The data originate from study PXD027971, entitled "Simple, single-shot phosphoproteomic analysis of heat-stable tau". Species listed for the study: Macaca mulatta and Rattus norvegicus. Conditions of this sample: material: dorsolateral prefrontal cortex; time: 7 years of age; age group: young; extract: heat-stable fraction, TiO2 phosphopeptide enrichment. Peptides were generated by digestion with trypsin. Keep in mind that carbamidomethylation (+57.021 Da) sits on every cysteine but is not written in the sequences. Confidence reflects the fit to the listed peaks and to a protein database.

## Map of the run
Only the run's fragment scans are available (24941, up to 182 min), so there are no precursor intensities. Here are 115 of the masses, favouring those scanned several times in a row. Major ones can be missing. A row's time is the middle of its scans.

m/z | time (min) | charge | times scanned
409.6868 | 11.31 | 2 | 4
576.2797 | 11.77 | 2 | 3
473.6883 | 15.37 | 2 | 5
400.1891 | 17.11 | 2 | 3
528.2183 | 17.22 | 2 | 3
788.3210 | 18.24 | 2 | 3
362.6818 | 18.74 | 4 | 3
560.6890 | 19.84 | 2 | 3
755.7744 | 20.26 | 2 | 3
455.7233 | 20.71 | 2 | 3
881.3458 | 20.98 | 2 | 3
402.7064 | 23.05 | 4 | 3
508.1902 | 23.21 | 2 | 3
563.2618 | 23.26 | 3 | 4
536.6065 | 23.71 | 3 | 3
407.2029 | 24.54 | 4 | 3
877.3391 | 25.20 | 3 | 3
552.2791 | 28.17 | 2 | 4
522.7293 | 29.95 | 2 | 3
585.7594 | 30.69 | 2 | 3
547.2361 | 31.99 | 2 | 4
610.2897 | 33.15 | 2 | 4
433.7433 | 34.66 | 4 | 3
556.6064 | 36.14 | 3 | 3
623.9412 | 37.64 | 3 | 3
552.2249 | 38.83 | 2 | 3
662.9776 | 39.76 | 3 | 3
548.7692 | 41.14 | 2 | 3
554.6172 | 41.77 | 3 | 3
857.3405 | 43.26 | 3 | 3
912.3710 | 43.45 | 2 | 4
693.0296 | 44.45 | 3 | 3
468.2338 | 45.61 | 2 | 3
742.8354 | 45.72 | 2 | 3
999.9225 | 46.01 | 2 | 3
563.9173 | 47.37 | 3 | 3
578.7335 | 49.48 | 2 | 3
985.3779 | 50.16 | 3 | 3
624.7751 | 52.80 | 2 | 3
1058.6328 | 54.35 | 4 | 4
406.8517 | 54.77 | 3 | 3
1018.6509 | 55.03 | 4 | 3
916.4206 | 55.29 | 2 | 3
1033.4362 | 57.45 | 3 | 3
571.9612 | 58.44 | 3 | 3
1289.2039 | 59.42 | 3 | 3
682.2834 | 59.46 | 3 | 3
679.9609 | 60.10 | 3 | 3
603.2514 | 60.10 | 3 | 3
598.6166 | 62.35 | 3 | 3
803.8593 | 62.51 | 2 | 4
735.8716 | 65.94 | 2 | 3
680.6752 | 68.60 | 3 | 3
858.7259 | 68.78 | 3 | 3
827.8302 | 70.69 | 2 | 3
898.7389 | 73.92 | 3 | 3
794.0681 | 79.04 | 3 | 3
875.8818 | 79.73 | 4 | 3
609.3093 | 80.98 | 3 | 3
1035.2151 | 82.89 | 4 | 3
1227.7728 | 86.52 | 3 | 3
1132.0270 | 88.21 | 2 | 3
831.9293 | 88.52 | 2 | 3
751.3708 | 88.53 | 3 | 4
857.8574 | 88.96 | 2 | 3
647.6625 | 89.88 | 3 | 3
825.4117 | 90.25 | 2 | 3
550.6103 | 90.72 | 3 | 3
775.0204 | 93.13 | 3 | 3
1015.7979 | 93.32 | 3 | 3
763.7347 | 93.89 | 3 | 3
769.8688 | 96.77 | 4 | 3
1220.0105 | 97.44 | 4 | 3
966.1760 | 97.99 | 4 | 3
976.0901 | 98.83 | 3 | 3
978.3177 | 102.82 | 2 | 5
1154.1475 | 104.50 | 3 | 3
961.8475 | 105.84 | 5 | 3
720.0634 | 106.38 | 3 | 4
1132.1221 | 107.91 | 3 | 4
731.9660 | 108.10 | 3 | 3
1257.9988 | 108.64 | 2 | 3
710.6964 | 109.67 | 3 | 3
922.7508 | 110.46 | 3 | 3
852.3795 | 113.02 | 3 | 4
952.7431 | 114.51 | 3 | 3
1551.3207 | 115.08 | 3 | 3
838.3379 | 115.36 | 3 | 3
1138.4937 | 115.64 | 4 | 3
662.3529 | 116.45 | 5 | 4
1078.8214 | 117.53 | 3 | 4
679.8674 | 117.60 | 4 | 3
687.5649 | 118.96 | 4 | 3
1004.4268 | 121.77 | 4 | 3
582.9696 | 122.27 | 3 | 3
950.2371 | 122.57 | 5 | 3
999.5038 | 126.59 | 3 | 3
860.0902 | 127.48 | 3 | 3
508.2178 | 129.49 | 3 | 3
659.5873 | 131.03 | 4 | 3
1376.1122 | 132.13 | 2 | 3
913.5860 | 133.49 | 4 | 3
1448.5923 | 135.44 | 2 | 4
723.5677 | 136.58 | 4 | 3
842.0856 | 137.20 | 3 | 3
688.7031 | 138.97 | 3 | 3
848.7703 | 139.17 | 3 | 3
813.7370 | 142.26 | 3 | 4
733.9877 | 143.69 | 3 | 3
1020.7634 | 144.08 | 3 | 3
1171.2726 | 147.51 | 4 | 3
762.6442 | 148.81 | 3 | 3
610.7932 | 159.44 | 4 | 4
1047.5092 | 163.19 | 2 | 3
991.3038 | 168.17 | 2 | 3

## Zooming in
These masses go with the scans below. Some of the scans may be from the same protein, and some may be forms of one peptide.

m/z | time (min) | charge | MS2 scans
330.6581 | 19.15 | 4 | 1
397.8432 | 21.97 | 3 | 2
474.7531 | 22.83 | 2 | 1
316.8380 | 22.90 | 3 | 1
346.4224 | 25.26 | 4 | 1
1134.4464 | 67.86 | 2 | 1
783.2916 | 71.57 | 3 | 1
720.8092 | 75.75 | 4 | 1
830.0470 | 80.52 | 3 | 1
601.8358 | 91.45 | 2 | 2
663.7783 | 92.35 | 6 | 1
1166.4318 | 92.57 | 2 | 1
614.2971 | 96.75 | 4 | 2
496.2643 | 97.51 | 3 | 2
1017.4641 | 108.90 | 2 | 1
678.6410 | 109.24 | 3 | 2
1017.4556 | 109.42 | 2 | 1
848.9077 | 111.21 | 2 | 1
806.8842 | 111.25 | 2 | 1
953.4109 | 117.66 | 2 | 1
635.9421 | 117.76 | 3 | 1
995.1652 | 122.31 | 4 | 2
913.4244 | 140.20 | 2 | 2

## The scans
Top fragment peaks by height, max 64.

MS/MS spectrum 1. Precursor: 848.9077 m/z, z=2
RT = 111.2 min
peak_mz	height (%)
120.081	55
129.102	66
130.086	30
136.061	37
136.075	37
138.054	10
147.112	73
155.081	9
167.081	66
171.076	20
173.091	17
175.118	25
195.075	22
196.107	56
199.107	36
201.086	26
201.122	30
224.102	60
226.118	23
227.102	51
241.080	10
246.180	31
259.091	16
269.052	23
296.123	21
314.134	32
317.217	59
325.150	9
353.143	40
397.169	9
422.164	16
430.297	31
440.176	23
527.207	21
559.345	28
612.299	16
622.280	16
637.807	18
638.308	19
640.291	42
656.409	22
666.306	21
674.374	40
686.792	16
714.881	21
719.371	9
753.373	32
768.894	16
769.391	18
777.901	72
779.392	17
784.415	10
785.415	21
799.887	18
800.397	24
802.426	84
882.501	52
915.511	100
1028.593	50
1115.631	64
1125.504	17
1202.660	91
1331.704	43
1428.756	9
Proposed peptide: TS[+79.9663]PESSLIQDEIAVK (very likely); or T[+79.9663]SPESSLIQDEIAVK (long shot)
The fragments leave the site open.
Peak labels (top candidate): y1-H2O (129.10); y1-NH3 (130.09); y1 (147.11); b2-H3PO4 (171.08); y2 (246.18); b2 (269.05); internal PES-H2O (296.12); internal PES (314.13); y3 (317.22); b4-H3PO4 (397.17); y4 (430.30); y5 (559.35); y6 (674.37); y13^2 (714.88); y7-H2O (784.42); y7 (802.43); y8 (915.51); y9 (1028.59); y10 (1115.63); y11 (1202.66); y12 (1331.70); y13 (1428.76)

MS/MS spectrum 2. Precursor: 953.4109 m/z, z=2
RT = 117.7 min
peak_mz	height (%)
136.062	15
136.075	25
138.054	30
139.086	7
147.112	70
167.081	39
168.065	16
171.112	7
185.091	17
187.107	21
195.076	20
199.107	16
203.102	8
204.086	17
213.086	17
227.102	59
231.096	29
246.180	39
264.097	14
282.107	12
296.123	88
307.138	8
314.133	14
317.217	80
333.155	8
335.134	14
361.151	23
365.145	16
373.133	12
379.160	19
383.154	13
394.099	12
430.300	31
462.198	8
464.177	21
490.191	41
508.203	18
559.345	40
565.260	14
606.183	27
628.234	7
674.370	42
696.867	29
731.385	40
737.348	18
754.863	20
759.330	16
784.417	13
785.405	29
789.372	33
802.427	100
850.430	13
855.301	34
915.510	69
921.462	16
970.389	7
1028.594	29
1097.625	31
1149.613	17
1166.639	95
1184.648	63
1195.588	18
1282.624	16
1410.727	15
Relative to scan 1, this peptide measures about 209.01 Da heavier. Recurring here: scan 1's y2, y3, y4, y5, y6, y7, y8 and y9.
Proposed peptide: ETS[+79.9663]PESS[+79.9663]LIQDEIAVK (very likely)
Peak labels: y1 (147.11); internal AV (171.11); internal PE-CO (199.11); a2 (203.10); b2-H2O (213.09); internal PE (227.10); b2 (231.10); y2 (246.18); internal PES-H2O (296.12); internal PES (314.13); y3 (317.22); internal QDE (373.13); internal S[+79.9663]PE (394.10); y4 (430.30); y5 (559.35); b5-H2O (606.18); y6 (674.37); y13^2 (754.86); y7-H2O (784.42); y7-NH3 (785.41); y14-H3PO4^2 (789.37); y7 (802.43); y8 (915.51); y9 (1028.59); y10-H3PO4 (1097.63); y11-H3PO4 (1184.65); y10 (1195.59); y11 (1282.62)

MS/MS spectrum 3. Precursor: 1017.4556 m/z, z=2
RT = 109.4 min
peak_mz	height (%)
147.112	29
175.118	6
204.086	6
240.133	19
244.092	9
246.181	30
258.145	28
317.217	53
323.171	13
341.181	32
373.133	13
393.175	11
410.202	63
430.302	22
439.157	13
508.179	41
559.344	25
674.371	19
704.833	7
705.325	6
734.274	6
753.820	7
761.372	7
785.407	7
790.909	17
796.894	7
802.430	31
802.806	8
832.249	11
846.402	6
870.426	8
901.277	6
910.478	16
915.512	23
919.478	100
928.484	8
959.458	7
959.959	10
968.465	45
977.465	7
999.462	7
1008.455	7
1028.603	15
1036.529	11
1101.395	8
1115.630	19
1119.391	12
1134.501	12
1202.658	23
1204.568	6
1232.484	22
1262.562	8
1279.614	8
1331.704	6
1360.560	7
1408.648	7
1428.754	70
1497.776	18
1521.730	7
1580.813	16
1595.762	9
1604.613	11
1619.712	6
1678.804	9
Compared with scan 2, the neutral mass is about 128.09 Da heavier. Shared peaks include scan 2's y2, y3, y4, y5, y6, y7, y8 and y9.
Proposed peptide: KET[+79.9663]S[+79.9663]PESSLIQDEIAVK (near certain)
Peak labels: y1 (147.11); b2-H2O (240.13); internal QD (244.09); y2 (246.18); b2 (258.15); y3 (317.22); b3-H3PO4 (341.18); internal QDE (373.13); y4 (430.30); b3 (439.16); b4-H3PO4 (508.18); y5 (559.34); y6 (674.37); b6-H3PO4 (734.27); b13-H3PO4^2 (753.82); y7-NH3 (785.41); y7 (802.43); b13^2 (802.81); b6 (832.25); b7-H2O (901.28); y8 (915.51); parent-H3PO4^2 (968.47); parent-H2O^2 (1008.46); y9 (1028.60); b9-H2O (1101.40); y10 (1115.63); b9 (1119.39); b10-H3PO4 (1134.50); y11 (1202.66); b10 (1232.48); b11-H3PO4 (1262.56); y12 (1331.70); y13 (1428.75); y14-H3PO4 (1497.78); y14 (1595.76); b13 (1604.61); b14-H3PO4 (1619.71); y15-H3PO4 (1678.80)

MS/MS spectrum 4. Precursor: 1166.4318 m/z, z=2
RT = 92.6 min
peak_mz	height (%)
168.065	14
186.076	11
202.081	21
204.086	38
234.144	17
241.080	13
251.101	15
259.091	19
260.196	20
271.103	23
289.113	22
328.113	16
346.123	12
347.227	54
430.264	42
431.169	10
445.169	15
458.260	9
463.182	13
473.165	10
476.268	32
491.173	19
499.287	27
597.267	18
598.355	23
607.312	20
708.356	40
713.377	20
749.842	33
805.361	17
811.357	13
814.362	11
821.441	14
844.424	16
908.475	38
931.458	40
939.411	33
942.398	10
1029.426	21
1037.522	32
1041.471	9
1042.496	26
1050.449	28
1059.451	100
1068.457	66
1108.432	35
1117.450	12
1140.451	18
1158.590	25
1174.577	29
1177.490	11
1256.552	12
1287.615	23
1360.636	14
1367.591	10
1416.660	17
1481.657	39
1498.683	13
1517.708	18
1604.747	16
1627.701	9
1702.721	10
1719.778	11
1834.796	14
Proposed peptide: EESYES[+79.9663]S[+79.9663]GEHESLTMESLK (very likely)
Peak labels: b2-H2O (241.08); b2 (259.09); y2 (260.20); b3-H2O (328.11); b3 (346.12); y3 (347.23); y4-H2O (458.26); y4 (476.27); b4-H2O (491.17); y5 (607.31); y6 (708.36); y7 (821.44); y8 (908.48); y9 (1037.52); parent-H3PO4^2 (1117.45); y10 (1174.58); y12 (1360.64)

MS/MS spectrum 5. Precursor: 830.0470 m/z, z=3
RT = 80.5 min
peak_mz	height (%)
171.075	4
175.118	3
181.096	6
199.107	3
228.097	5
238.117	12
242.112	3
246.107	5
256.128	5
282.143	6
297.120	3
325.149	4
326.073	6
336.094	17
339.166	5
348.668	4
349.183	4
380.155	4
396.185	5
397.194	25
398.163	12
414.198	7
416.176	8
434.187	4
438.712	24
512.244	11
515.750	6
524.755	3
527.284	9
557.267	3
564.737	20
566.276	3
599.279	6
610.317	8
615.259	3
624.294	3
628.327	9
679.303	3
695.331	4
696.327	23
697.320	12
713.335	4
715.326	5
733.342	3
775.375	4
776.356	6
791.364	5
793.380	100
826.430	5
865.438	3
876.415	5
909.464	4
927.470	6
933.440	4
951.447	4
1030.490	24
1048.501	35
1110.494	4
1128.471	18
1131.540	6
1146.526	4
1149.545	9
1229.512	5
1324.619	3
Proposed peptide: SGTSTPTTPGSTAITPGT[+79.9663]PPSYSSR (very likely); or SGTSTPTTPGSTAIT[+79.9663]PGTPPSYSSR (long shot)
The fragments leave the site open.
Peak labels (top candidate): y1 (175.12); internal TP-H2O (181.10); internal TP (199.11); b3-H2O (228.10); internal TPG-H2O (238.12); internal PGS (242.11); b3 (246.11); internal TPG (256.13); internal PPS (282.14); internal PGT[+79.9663] (336.09); y6^2 (348.67); y3 (349.18); y7^2 (397.19); internal PGSTA (414.20); b5-H2O (416.18); b5 (434.19); y8-H3PO4^2 (438.71); y4 (512.24); y10-H3PO4^2 (515.75); internal PGSTAI (527.28); y10^2 (564.74); y11-H3PO4^2 (566.28); y5 (599.28); y11^2 (615.26); y6-NH3 (679.30); y6 (696.33); b8-H2O (715.33); b8 (733.34); y7-H2O (775.38); y7-NH3 (776.36); y7 (793.38); y8-H3PO4 (876.42); y9-H3PO4 (933.44); y10-H3PO4 (1030.49); y10 (1128.47); y11-H3PO4 (1131.54); b13 (1146.53); y11 (1229.51)

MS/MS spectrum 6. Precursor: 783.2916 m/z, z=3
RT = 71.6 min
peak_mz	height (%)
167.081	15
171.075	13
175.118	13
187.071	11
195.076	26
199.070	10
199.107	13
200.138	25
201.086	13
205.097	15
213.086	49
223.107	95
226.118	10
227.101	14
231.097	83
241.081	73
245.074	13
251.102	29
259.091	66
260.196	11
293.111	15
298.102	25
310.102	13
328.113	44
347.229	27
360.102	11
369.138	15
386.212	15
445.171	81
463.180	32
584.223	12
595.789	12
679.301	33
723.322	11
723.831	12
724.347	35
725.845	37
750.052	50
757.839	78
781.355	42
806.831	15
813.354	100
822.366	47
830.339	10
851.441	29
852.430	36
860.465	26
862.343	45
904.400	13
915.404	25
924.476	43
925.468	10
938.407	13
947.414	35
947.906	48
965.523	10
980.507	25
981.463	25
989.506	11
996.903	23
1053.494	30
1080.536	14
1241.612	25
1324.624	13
Relative to scan 4, this peptide measures about 16.00 Da heavier. Recurring here: that scan's b2, y2 and y3. Moved by the same mass: that scan's y6 to 724.35, y8 to 924.48.
Proposed peptide: EESYES[+79.9663]S[+79.9663]GEHESLTM[+15.9949]ESLK (very likely)
Peak labels: a2 (231.10); b2-H2O (241.08); b2 (259.09); y2 (260.20); b3-H2O (328.11); y3 (347.23); y10^2 (595.79); y13-H3PO4^2 (723.32); y6 (724.35); y14-H3PO4^2 (806.83); y8-CH4SO (860.47); y8 (924.48); y9-CH4SO (989.51); y9 (1053.49)

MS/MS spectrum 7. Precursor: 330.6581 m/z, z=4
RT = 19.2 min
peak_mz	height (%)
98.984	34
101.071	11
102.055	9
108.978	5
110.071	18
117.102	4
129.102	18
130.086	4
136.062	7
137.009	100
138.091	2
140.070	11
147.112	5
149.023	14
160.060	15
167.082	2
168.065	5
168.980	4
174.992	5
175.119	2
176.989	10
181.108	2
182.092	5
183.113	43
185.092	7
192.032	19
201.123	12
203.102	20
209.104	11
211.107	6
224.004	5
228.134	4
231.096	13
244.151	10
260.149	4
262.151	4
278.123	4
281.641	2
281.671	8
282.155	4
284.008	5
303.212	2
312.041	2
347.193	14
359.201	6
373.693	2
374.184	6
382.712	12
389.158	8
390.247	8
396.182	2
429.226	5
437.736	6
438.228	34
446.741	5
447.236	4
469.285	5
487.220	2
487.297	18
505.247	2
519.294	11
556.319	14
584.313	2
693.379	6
Proposed peptide: TEVQAHS[+79.9663]PSRK (near certain)
Peak labels: immonium Q (101.07); immonium E (102.06); immonium H (110.07); y1-H2O (129.10); y1-NH3 (130.09); y1 (147.11); a2 (203.10); b2 (231.10); y4^2 (244.15); y2 (303.21); y6-H3PO4^2 (347.19); y7-H3PO4^2 (382.71); y3 (390.25); y6^2 (396.18); y8-H3PO4^2 (446.74); y4-H2O (469.29); y8-NH3^2 (487.22); y4 (487.30); y5-H3PO4 (556.32); y6-H3PO4 (693.38)

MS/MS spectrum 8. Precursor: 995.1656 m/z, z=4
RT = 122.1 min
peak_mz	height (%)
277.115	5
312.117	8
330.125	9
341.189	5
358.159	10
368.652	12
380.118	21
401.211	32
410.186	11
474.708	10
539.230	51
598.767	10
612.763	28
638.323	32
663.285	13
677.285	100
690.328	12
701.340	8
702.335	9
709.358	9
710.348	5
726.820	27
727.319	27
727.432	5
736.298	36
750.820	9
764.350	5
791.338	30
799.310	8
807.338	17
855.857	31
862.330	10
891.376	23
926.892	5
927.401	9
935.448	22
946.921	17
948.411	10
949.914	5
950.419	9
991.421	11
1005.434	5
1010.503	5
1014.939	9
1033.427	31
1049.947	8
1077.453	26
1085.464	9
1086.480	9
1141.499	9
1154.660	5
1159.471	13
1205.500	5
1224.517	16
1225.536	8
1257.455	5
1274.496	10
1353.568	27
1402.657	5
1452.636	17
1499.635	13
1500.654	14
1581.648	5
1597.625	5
Proposed peptide: RPSPHDEEEFEVEEAAEAQAEPKDGS[+79.9663]PEAPAS[+79.9663]PER (near certain)
Peak labels: internal EF (277.12); internal EEA-H2O (312.12); internal EEA (330.13); b3 (341.19); internal EVE (358.16); y6^2 (368.65); y3 (401.21); b7^2 (410.19); b8^2 (474.71); b9^2 (539.23); b10^2 (612.76); y6-H3PO4 (638.32); b11^2 (677.29); b6 (690.33); y7-H3PO4 (709.36); b12^2 (726.82); b12^2 isotope (727.32); y6 (736.30); b13^2 (791.34); y14^2 (799.31); y7 (807.34); b14^2 (855.86); b15^2 (891.38); b16^2 (926.89); b16^2 isotope (927.40); y9-H3PO4 (935.45); b8 (948.41); y18-H3PO4^2 (949.91); y18-H3PO4^2 isotope (950.42); b17^2 (991.42); y9 (1033.43); y20-H3PO4^2 (1049.95); b9 (1077.45); y21-H3PO4^2 (1085.46); y11-H3PO4 (1159.47); b10 (1224.52); y11 (1257.46); y34^3 (1274.50); b11 (1353.57); b12 (1452.64); y14-H3PO4 (1499.64); y14 (1597.63)

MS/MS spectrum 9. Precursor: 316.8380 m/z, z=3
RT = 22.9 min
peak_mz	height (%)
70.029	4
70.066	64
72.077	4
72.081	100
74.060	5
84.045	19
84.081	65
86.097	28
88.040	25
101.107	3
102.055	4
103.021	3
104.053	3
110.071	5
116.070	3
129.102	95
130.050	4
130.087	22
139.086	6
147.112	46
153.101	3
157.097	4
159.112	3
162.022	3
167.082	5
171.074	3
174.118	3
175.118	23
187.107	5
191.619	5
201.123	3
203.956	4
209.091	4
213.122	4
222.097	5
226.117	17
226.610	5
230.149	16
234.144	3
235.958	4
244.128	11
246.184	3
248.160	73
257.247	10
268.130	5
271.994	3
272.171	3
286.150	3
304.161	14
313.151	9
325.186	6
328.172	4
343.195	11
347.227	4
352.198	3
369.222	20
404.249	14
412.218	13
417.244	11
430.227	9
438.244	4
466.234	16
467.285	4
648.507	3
Proposed peptide: DKVSDGVTK (near certain)
Peak labels: immonium V (72.08); y1^2 (74.06); immonium K-NH3 (84.08); a1 (88.04); immonium K (101.11); y2-NH3^2 (116.07); y1-H2O (129.10); y1-NH3 (130.09); y1 (147.11); internal GV (157.10); internal VS-CO (159.11); y3^2 (174.12); internal VS (187.11); internal VT (201.12); b2-H2O (226.12); y2-H2O (230.15); b2 (244.13); y2 (248.16); b3-H2O (325.19); b3 (343.20); y3 (347.23); y4 (404.25); b4-H2O (412.22); y8^2 (417.24); b4 (430.23)

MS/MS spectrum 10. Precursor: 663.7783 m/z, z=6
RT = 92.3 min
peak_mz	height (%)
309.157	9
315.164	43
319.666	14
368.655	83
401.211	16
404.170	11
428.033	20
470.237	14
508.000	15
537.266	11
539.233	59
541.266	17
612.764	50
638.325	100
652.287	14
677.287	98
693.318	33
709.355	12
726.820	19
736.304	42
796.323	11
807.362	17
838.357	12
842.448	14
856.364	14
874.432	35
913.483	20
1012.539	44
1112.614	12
The same neutral mass as scan 8, at another charge, but 30 min earlier. Shared peaks include that scan's b9^2, b10^2, b11^2, b12^2, y3, y6 and y6^2.
Proposed peptide: RPSPHDEEEFEVEEAAEAQAEPKDGS[+79.9663]PEAPAS[+79.9663]PER (very likely)
Peak labels: y6-H3PO4^2 (319.67); y6^2 (368.66); y3 (401.21); y7^2 (404.17); y4-H3PO4 (470.24); b9^2 (539.23); y5-H3PO4 (541.27); b10^2 (612.76); y6-H3PO4 (638.33); b11^2 (677.29); y7-H3PO4 (709.36); b12^2 (726.82); y6 (736.30)

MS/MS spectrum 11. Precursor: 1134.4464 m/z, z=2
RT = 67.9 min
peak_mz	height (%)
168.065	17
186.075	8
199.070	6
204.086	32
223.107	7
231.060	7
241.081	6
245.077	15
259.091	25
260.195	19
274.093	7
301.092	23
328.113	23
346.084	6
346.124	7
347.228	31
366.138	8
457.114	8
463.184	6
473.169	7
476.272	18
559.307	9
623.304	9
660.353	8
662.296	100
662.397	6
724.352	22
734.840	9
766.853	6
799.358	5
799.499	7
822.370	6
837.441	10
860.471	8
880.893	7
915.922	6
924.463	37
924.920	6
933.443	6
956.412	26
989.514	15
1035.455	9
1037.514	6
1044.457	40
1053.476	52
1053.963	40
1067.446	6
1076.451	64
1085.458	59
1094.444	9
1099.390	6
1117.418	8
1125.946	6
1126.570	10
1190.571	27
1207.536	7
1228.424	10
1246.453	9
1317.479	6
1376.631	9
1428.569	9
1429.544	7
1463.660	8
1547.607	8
Compared with scan 6, this peptide measures about 79.97 Da lighter. Shared peaks include scan 6's b2, y2, y3, y6 and y8.
Proposed peptide: EESYES[+79.9663]SGEHESLTM[+15.9949]ESLK (very likely)
Peak labels: b2-H2O (241.08); b2 (259.09); y2 (260.20); b3-H2O (328.11); b3 (346.12); y3 (347.23); y4 (476.27); y5-CH4SO (559.31); y5 (623.30); y6-CH4SO (660.35); y6 (724.35); y14-H3PO4^2 (766.85); y7 (837.44); y8-CH4SO (860.47); y8 (924.46); y17-H3PO4^2 (956.41); y9-CH4SO (989.51); parent-H3PO4^2 (1085.46); parent-NH3^2 (1125.95); y10-CH4SO (1126.57); y10 (1190.57); b11-H3PO4 (1246.45); y12 (1376.63); y13 (1463.66); b14-H3PO4 (1547.61)

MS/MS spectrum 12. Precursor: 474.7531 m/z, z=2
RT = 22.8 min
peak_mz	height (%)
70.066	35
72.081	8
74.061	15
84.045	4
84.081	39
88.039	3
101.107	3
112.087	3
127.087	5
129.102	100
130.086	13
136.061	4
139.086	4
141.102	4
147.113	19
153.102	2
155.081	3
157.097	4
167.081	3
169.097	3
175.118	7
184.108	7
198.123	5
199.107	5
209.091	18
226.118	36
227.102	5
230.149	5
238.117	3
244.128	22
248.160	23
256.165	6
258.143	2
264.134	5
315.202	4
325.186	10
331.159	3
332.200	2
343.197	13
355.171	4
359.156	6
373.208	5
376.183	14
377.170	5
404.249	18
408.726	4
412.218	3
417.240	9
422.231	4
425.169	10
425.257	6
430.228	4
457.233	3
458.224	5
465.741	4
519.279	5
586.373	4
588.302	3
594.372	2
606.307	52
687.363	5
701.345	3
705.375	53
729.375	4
Same neutral mass as scan 9, in a different charge state and at about the same time. Shared peaks include that scan's b2, b3, b4, y1, y2, y4 and y8^2.
Proposed peptide: DKVSDGVTK (near certain)
Peak labels: immonium V (72.08); immonium T (74.06); immonium K-NH3 (84.08); a1 (88.04); immonium K (101.11); y1-H2O (129.10); y1-NH3 (130.09); y1 (147.11); internal GV (157.10); b2-H2O (226.12); b2-NH3 (227.10); y2-H2O (230.15); b2 (244.13); y2 (248.16); internal GVT (258.14); a3 (315.20); b3-H2O (325.19); b3 (343.20); internal VSDG (359.16); y4 (404.25); y8-NH3^2 (408.73); b4-H2O (412.22); y8^2 (417.24); b4 (430.23); y5 (519.28); y6-H2O (588.30); y6 (606.31); y7-H2O (687.36); b7 (701.35); y7 (705.38)

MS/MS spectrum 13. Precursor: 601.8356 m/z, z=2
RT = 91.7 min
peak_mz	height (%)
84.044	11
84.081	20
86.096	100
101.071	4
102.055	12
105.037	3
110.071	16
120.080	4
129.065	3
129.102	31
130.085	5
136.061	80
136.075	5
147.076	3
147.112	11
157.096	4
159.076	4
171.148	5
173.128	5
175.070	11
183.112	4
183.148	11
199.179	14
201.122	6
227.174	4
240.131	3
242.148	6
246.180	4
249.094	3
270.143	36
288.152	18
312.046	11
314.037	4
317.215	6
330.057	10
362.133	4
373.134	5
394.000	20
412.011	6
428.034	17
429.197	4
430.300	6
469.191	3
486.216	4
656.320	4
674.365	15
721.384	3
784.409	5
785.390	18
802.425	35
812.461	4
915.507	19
Against scan 1, this peptide measures about 494.14 Da lighter. Recurring here: that scan's y1, y2, y3, y4, y6, y7 and y8.
Proposed peptide: SSLIQDEIAVK (near certain)
Peak labels: immonium E-H2O (84.04); immonium K-NH3 (84.08); immonium L/I (86.10); immonium Q (101.07); immonium E (102.06); y1-H2O (129.10); y1-NH3 (130.09); a2 (147.08); y1 (147.11); internal SL-CO (173.13); b2 (175.07); internal SL-H2O (183.11); internal LI-CO (199.18); internal SL (201.12); internal LI (227.17); internal IQ (242.15); y2 (246.18); b3-H2O (270.14); b3 (288.15); y3 (317.22); internal QDE (373.13); internal DEIA (429.20); y4 (430.30); internal IQDE (486.22); y6 (674.37); y7-H2O (784.41); y7 (802.43); y8 (915.51)

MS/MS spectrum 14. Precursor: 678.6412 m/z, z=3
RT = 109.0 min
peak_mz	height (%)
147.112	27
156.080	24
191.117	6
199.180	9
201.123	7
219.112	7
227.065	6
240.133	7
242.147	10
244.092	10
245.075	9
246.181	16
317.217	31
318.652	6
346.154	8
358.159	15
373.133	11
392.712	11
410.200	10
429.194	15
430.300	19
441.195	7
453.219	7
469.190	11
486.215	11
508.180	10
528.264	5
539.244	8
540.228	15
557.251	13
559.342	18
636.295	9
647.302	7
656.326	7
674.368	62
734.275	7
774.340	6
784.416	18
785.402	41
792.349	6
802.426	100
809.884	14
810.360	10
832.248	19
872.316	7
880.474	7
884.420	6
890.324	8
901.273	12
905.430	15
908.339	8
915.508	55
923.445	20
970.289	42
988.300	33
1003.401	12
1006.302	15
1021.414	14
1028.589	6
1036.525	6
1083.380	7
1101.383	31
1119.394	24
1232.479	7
Same neutral mass as scan 3, in a different charge state and at about the same time. Shared peaks include scan 3's y2, y3, y4, y5, y6, y7, y8 and y9.
Proposed peptide: KET[+79.9663]S[+79.9663]PESSLIQDEIAVK (near certain)
Peak labels: y1 (147.11); internal SL (201.12); internal DE-H2O (227.07); b2-H2O (240.13); internal IQ (242.15); internal QD (244.09); internal DE (245.08); y2 (246.18); y3 (317.22); internal DEI (358.16); internal QDE (373.13); y7-H2O^2 (392.71); internal DEIA (429.19); y4 (430.30); internal IQDE (486.22); b4-H3PO4 (508.18); y5 (559.34); y6 (674.37); b6-H3PO4 (734.28); y7-H2O (784.42); y7-NH3 (785.40); y7 (802.43); b14-H3PO4^2 (810.36); b6 (832.25); b7-H2O (901.27); b8-H3PO4 (908.34); y8 (915.51); b8-H2O (988.30); b8 (1006.30); b9-H3PO4 (1021.41); y9 (1028.59); b9-H2O (1101.38); b9 (1119.39); b10 (1232.48)

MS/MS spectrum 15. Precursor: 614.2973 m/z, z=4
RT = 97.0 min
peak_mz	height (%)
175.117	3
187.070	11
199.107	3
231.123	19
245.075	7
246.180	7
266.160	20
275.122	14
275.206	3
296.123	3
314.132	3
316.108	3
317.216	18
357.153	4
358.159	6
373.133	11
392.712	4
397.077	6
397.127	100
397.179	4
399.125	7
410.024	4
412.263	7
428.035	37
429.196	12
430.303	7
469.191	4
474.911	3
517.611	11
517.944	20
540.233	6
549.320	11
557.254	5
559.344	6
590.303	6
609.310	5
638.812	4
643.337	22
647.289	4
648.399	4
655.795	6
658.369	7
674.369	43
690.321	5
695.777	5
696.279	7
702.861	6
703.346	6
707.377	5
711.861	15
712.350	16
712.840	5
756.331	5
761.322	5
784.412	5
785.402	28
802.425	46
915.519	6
Relative to scan 14, the neutral mass is about 420.26 Da heavier. Shared peaks include scan 14's y2, y3, y4, y5, y6, y7 and y8.
Proposed peptide: ADEGKKETS[+79.9663]PESSLIQDEIAVK (toss-up); or ADEGKKETSPESS[+79.9663]LIQDEIAVK (long shot); or ADEGKKETSPES[+79.9663]SLIQDEIAVK (long shot); or ADEGKKET[+79.9663]SPESSLIQDEIAVK (long shot)
The fragments leave the site open.
Peak labels (top candidate): b2 (187.07); y2 (246.18); internal PES-H2O (296.12); internal PES (314.13); b3 (316.11); y3 (317.22); internal DEI (358.16); b4 (373.13); y7-H2O^2 (392.71); internal DEIA (429.20); y4 (430.30); y5 (559.34); y6 (674.37); b14-H2O^2 (761.32); y7-H2O (784.41); y7-NH3 (785.40); y7 (802.43); y8 (915.52)

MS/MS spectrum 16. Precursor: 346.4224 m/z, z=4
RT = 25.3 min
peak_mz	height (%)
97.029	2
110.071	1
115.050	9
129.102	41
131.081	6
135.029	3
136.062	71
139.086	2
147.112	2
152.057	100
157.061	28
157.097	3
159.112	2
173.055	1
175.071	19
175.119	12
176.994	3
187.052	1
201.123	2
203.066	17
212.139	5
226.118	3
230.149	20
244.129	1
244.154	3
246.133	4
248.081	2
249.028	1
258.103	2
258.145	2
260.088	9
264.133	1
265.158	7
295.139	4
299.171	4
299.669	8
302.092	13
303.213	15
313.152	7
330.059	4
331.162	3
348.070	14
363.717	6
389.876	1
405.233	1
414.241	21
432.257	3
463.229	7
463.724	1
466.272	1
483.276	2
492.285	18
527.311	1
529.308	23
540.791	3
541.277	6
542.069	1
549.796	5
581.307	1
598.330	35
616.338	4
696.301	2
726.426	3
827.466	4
Proposed peptide: VSDGVTKS[+79.9663]PEKR (near certain)
Peak labels: a2 (159.11); y1 (175.12); internal GVT (258.15); internal SDG (260.09); y4^2 (265.16); y5-H3PO4^2 (299.67); y2 (303.21); y6-H3PO4^2 (363.72); y3-H2O (414.24); y3 (432.26); y7^2 (463.23); y9-H3PO4^2 (492.29); y4 (529.31); y9^2 (541.28); y10-H3PO4^2 (549.80); y5-H3PO4 (598.33); y5 (696.30); y6-H3PO4 (726.43); y7-H3PO4 (827.47)

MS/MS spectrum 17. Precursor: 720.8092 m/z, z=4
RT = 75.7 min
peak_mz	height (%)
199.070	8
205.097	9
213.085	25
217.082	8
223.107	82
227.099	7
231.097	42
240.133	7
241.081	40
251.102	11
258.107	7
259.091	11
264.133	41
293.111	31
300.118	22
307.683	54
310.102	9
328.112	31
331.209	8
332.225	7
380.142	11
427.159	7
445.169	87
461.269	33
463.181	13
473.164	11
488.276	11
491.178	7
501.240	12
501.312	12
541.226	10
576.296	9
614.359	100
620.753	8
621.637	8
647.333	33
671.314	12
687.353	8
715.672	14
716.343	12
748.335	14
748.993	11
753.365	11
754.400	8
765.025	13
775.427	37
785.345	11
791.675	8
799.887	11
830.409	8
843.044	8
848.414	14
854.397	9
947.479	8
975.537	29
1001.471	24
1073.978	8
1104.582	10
Proposed peptide: EESYES[+79.9663]SGEHESLTMESLKADEGKK (long shot); or EESYESS[+79.9663]GEHESLTMESLKADEGKK (long shot); or EESYESSGEHES[+79.9663]LTMESLKADEGKK (long shot); or EES[+79.9663]YESSGEHESLTMESLKADEGKK (long shot)
The fragments leave the site open.
Peak labels (top candidate): a2 (231.10); b2-H2O (241.08); b2 (259.09); b3-H2O (328.11); y3 (332.23); internal ESY (380.14); y4 (461.27); y9^2 (488.28); b4-H2O (491.18); y5 (576.30); y6 (647.33); y20^3 (748.34); y7 (775.43); y9 (975.54); y10 (1104.58)

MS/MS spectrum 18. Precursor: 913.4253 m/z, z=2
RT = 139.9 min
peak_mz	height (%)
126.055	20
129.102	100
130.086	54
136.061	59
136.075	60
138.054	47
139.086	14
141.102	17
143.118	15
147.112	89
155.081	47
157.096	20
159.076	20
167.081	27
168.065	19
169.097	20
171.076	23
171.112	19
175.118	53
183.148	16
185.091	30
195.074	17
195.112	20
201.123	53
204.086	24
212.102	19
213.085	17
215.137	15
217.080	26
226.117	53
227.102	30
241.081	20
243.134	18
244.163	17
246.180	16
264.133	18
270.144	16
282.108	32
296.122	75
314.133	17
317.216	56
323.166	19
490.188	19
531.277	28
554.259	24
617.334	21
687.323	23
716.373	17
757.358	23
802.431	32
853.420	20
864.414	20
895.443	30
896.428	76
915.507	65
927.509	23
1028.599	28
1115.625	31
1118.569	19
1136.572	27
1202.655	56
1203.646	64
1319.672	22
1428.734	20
Relative to scan 2, this peptide measures about 79.97 Da lighter. The peaks in common include scan 2's y1, y2, y3, y7, y8 and y9. Moved by the same mass: that scan's y10 to 1115.63, y11 to 1202.66.
Proposed peptide: ETS[+79.9663]PESSLIQDEIAVK (likely); or ET[+79.9663]SPESSLIQDEIAVK (long shot)
The fragments leave the site open.
Peak labels (top candidate): y1-H2O (129.10); y1-NH3 (130.09); y1 (147.11); b2-H2O (213.09); y2 (246.18); internal PES-H2O (296.12); internal PES (314.13); y3 (317.22); y7 (802.43); y8 (915.51); y9 (1028.60); y10 (1115.63); y11 (1202.66)

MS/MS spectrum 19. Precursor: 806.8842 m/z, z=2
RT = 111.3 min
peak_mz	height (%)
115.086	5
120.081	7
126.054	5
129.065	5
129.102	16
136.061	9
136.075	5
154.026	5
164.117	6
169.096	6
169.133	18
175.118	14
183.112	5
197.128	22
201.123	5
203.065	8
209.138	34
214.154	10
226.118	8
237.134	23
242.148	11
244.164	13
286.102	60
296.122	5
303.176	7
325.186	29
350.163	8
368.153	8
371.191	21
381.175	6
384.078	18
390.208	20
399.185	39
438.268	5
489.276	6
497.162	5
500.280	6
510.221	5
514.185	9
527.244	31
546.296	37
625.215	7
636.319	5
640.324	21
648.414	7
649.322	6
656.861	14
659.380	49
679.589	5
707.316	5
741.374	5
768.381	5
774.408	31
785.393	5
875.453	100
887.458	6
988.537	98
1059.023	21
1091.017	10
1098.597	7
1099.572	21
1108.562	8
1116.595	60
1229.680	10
Proposed peptide: SDT[+79.9663]LQITDLGVSGAR (very likely); or S[+79.9663]DTLQITDLGVSGAR (long shot)
The fragments leave the site open.
Peak labels (top candidate): internal GA (129.07); y1 (175.12); b2 (203.07); internal LQ-CO (214.15); internal LQ (242.15); b3-H3PO4 (286.10); y3 (303.18); b3 (384.08); y4 (390.21); b4-H3PO4 (399.19); y5 (489.28); b4 (497.16); b5-H3PO4 (527.24); y6 (546.30); b5 (625.22); b6-H3PO4 (640.32); y13-H3PO4^2 (656.86); y7 (659.38); b7-H3PO4 (741.37); y8 (774.41); y9 (875.45); y10 (988.54); y11-NH3 (1099.57); y11 (1116.60); y12 (1229.68)

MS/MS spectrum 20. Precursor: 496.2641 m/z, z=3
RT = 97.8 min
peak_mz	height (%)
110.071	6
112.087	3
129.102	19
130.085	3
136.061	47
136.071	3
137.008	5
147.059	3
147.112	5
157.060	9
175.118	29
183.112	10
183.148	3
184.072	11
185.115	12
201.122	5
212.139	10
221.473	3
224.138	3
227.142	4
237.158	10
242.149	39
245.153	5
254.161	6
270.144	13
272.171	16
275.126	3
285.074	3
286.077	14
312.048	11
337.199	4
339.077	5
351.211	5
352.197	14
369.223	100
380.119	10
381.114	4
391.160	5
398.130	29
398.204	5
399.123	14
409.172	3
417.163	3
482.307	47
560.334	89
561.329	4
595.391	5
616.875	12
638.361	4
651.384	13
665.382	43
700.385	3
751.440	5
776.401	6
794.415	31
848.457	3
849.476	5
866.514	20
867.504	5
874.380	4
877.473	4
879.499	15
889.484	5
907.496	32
Proposed peptide: SS[+79.9663]LPRPSSILPPR (very likely); or S[+79.9663]SLPRPSSILPPR (long shot)
The fragments leave the site open.
Peak labels (top candidate): immonium R-NH3 (112.09); b2-H3PO4 (157.06); y1 (175.12); internal SI-H2O (183.11); y3^2 (185.12); internal SI (201.12); y2-H2O (254.16); b3-H3PO4 (270.14); y2 (272.17); y3-H2O (351.21); y3-NH3 (352.20); y3 (369.22); y4 (482.31); y10^2 (560.33); y5 (595.39); y11^2 (616.88); internal PRPSSI (638.36); y12-H3PO4^2 (651.38); y7-H2O (751.44); b8-H3PO4 (794.42); y8-NH3 (849.48); y8 (866.51); b8-H2O (874.38); b9-H3PO4 (907.50)

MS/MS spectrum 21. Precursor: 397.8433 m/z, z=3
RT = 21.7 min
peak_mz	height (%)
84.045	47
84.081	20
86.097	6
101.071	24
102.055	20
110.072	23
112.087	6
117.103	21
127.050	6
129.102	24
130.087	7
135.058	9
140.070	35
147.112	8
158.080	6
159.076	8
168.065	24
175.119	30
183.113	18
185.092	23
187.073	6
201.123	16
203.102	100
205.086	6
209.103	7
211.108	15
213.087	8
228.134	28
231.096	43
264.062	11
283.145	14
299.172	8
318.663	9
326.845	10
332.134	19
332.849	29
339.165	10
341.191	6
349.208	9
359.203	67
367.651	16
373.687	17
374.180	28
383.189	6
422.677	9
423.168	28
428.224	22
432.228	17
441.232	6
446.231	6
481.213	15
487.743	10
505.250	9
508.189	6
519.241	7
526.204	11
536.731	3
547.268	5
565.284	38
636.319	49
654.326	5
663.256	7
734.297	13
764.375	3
Against scan 7, this peptide measures about 128.10 Da lighter. Shared peaks include that scan's b2. Moved by the same mass, divided by the ion's charge: that scan's y2 to 175.12 (y1 here), y4 to 359.20 (y3 here), y6^2 to 332.13 (y5^2 here).
Proposed peptide: TEVQAHS[+79.9663]PSR (near certain)
Peak labels: immonium E-H2O (84.05); immonium Q (101.07); immonium E (102.06); immonium H (110.07); immonium R-NH3 (112.09); y1 (175.12); internal PS (185.09); a2 (203.10); internal AH (209.10); b2-H2O (213.09); internal VQ (228.13); b2 (231.10); y5-H3PO4^2 (283.15); internal VQA (299.17); y6-H3PO4^2 (318.66); y5^2 (332.13); y3-H2O (341.19); y3 (359.20); y6^2 (367.65); y7-H2O^2 (422.68); y7-NH3^2 (423.17); y4-H3PO4 (428.22); y8-H3PO4^2 (432.23); y8^2 (481.21); y4-H2O (508.19); y4 (526.20); y9-H2O^2 (536.73); y5-H3PO4 (565.28); y6-H3PO4 (636.32); y5 (663.26); y6 (734.30); y7-H3PO4 (764.38)

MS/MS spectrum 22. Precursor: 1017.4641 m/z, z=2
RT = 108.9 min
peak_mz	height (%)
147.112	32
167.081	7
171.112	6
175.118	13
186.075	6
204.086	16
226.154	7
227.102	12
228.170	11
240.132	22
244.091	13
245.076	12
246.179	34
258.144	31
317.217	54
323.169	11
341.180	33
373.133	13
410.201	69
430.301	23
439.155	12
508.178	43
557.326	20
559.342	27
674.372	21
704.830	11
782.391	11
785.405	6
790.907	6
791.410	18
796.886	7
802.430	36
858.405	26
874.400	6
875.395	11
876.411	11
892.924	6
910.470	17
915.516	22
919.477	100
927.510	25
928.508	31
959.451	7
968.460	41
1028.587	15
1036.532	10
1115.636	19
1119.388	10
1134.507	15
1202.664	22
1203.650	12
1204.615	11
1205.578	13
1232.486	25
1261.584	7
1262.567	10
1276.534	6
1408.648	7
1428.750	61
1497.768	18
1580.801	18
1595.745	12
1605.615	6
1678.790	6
Same neutral mass as scan 14, at another charge and at about the same time. The peaks in common include scan 14's y2, y3, y4, y5, y6, y7, y8 and y9.
Proposed peptide: KET[+79.9663]S[+79.9663]PESSLIQDEIAVK (very likely)
Peak labels: y1 (147.11); internal AV (171.11); internal PE (227.10); y2-H2O (228.17); b2-H2O (240.13); internal QD (244.09); internal DE (245.08); y2 (246.18); b2 (258.14); y3 (317.22); b3-H3PO4 (341.18); internal QDE (373.13); y4 (430.30); b3 (439.16); b4-H3PO4 (508.18); y5 (559.34); y6 (674.37); y7-NH3 (785.41); y7 (802.43); y8 (915.52); parent-H3PO4^2 (968.46); y9 (1028.59); y10 (1115.64); b9 (1119.39); b10-H3PO4 (1134.51); y11 (1202.66); b10 (1232.49); b11-H3PO4 (1262.57); y13 (1428.75); y14-H3PO4 (1497.77); y14 (1595.75); y15-H3PO4 (1678.79)

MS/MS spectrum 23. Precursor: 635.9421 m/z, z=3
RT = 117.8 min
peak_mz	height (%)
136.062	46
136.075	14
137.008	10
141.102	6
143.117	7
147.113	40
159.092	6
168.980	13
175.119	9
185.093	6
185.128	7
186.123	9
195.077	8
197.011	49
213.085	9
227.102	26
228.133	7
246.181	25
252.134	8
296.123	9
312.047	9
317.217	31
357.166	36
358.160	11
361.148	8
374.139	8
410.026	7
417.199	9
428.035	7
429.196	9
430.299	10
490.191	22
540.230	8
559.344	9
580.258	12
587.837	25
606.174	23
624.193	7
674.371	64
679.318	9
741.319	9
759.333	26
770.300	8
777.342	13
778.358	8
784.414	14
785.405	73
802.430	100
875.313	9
Proposed peptide: ETS[+79.9663]PESS[+79.9663]LIQDEIAVK (toss-up); or ETS[+79.9663]PES[+79.9663]SLIQDEIAVK (long shot); or ET[+79.9663]S[+79.9663]PESSLIQDEIAVK (long shot); or ET[+79.9663]SPESS[+79.9663]LIQDEIAVK (long shot)
The fragments leave the site open.
Peak labels (top candidate): y1 (147.11); internal IA (185.13); b2-H2O (213.09); internal PE (227.10); y2 (246.18); y3 (317.22); internal DEI (358.16); internal DEIA (429.20); y4 (430.30); y5 (559.34); b5-H2O (606.17); b5 (624.19); y6 (674.37); y7-H2O (784.41); y7-NH3 (785.41); y7 (802.43)

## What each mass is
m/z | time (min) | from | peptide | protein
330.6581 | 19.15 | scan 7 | TEVQAHS[+79.9663]PSRK | Microtubule-associated protein (G7N8T0)
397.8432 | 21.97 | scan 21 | TEVQAHS[+79.9663]PSR | Microtubule-associated protein (G7N8T0)
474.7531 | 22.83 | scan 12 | DKVSDGVTK | Microtubule-associated protein (G7N8T0)
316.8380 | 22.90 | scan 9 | DKVSDGVTK | Microtubule-associated protein (G7N8T0)
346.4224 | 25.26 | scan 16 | VSDGVTKS[+79.9663]PEKR | Microtubule-associated protein (G7N8T0)
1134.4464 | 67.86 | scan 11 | EESYES[+79.9663]SGEHESLTM[+15.9949]ESLK | Microtubule-associated protein (G7N8T0)
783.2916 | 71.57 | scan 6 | EESYES[+79.9663]S[+79.9663]GEHESLTM[+15.9949]ESLK | Microtubule-associated protein (G7N8T0)
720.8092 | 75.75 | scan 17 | EESYES[+79.9663]SGEHESLTMESLKADEGKK (only a guess) | Microtubule-associated protein (G7N8T0), if the peptide is right
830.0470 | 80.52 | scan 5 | SGTSTPTTPGSTAITPGT[+79.9663]PPSYSSR (site uncertain) | Microtubule-associated protein (G7N8T0)
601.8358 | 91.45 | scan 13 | SSLIQDEIAVK | Microtubule-associated protein (G7N8T0)
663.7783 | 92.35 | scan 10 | RPSPHDEEEFEVEEAAEAQAEPKDGS[+79.9663]PEAPAS[+79.9663]PER | Microtubule-associated protein (G7N8T0)
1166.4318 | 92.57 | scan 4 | EESYES[+79.9663]S[+79.9663]GEHESLTMESLK | Microtubule-associated protein (G7N8T0)
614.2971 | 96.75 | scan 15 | ADEGKKETS[+79.9663]PESSLIQDEIAVK (site uncertain) | Microtubule-associated protein (G7N8T0)
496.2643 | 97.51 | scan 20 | SS[+79.9663]LPRPSSILPPR (site uncertain) | Microtubule-associated protein (G7N8T0)
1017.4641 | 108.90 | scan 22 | KET[+79.9663]S[+79.9663]PESSLIQDEIAVK | Microtubule-associated protein (G7N8T0)
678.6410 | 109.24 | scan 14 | KET[+79.9663]S[+79.9663]PESSLIQDEIAVK | Microtubule-associated protein (G7N8T0)
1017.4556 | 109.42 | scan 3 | KET[+79.9663]S[+79.9663]PESSLIQDEIAVK | Microtubule-associated protein (G7N8T0)
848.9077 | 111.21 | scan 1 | TS[+79.9663]PESSLIQDEIAVK (site uncertain) | Microtubule-associated protein (G7N8T0)
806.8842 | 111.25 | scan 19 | SDT[+79.9663]LQITDLGVSGAR (site uncertain) | Microtubule-associated protein (G7N8T0)
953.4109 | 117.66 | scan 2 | ETS[+79.9663]PESS[+79.9663]LIQDEIAVK | Microtubule-associated protein (G7N8T0)
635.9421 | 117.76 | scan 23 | ETS[+79.9663]PESS[+79.9663]LIQDEIAVK (site uncertain) | Microtubule-associated protein (G7N8T0)
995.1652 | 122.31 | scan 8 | RPSPHDEEEFEVEEAAEAQAEPKDGS[+79.9663]PEAPAS[+79.9663]PER | Microtubule-associated protein (G7N8T0)
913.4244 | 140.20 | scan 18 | ETS[+79.9663]PESSLIQDEIAVK (site uncertain) | Microtubule-associated protein (G7N8T0)

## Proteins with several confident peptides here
- Scans 1, 2, 3, 4, 5, 6, 7, 8, 9, 10, 11, 12, 13, 14, 15, 16, 18, 19, 20, 21, 22 and 23: 14 peptides of Microtubule-associated protein (EGK_04746, G7N8T0). These scans cover residues 1128-1168, 1252-1266, 1322-1356, 1474-1484, 1525-1551 and 1588-1612 of its 1827 residues. Scan 17 may belong here too.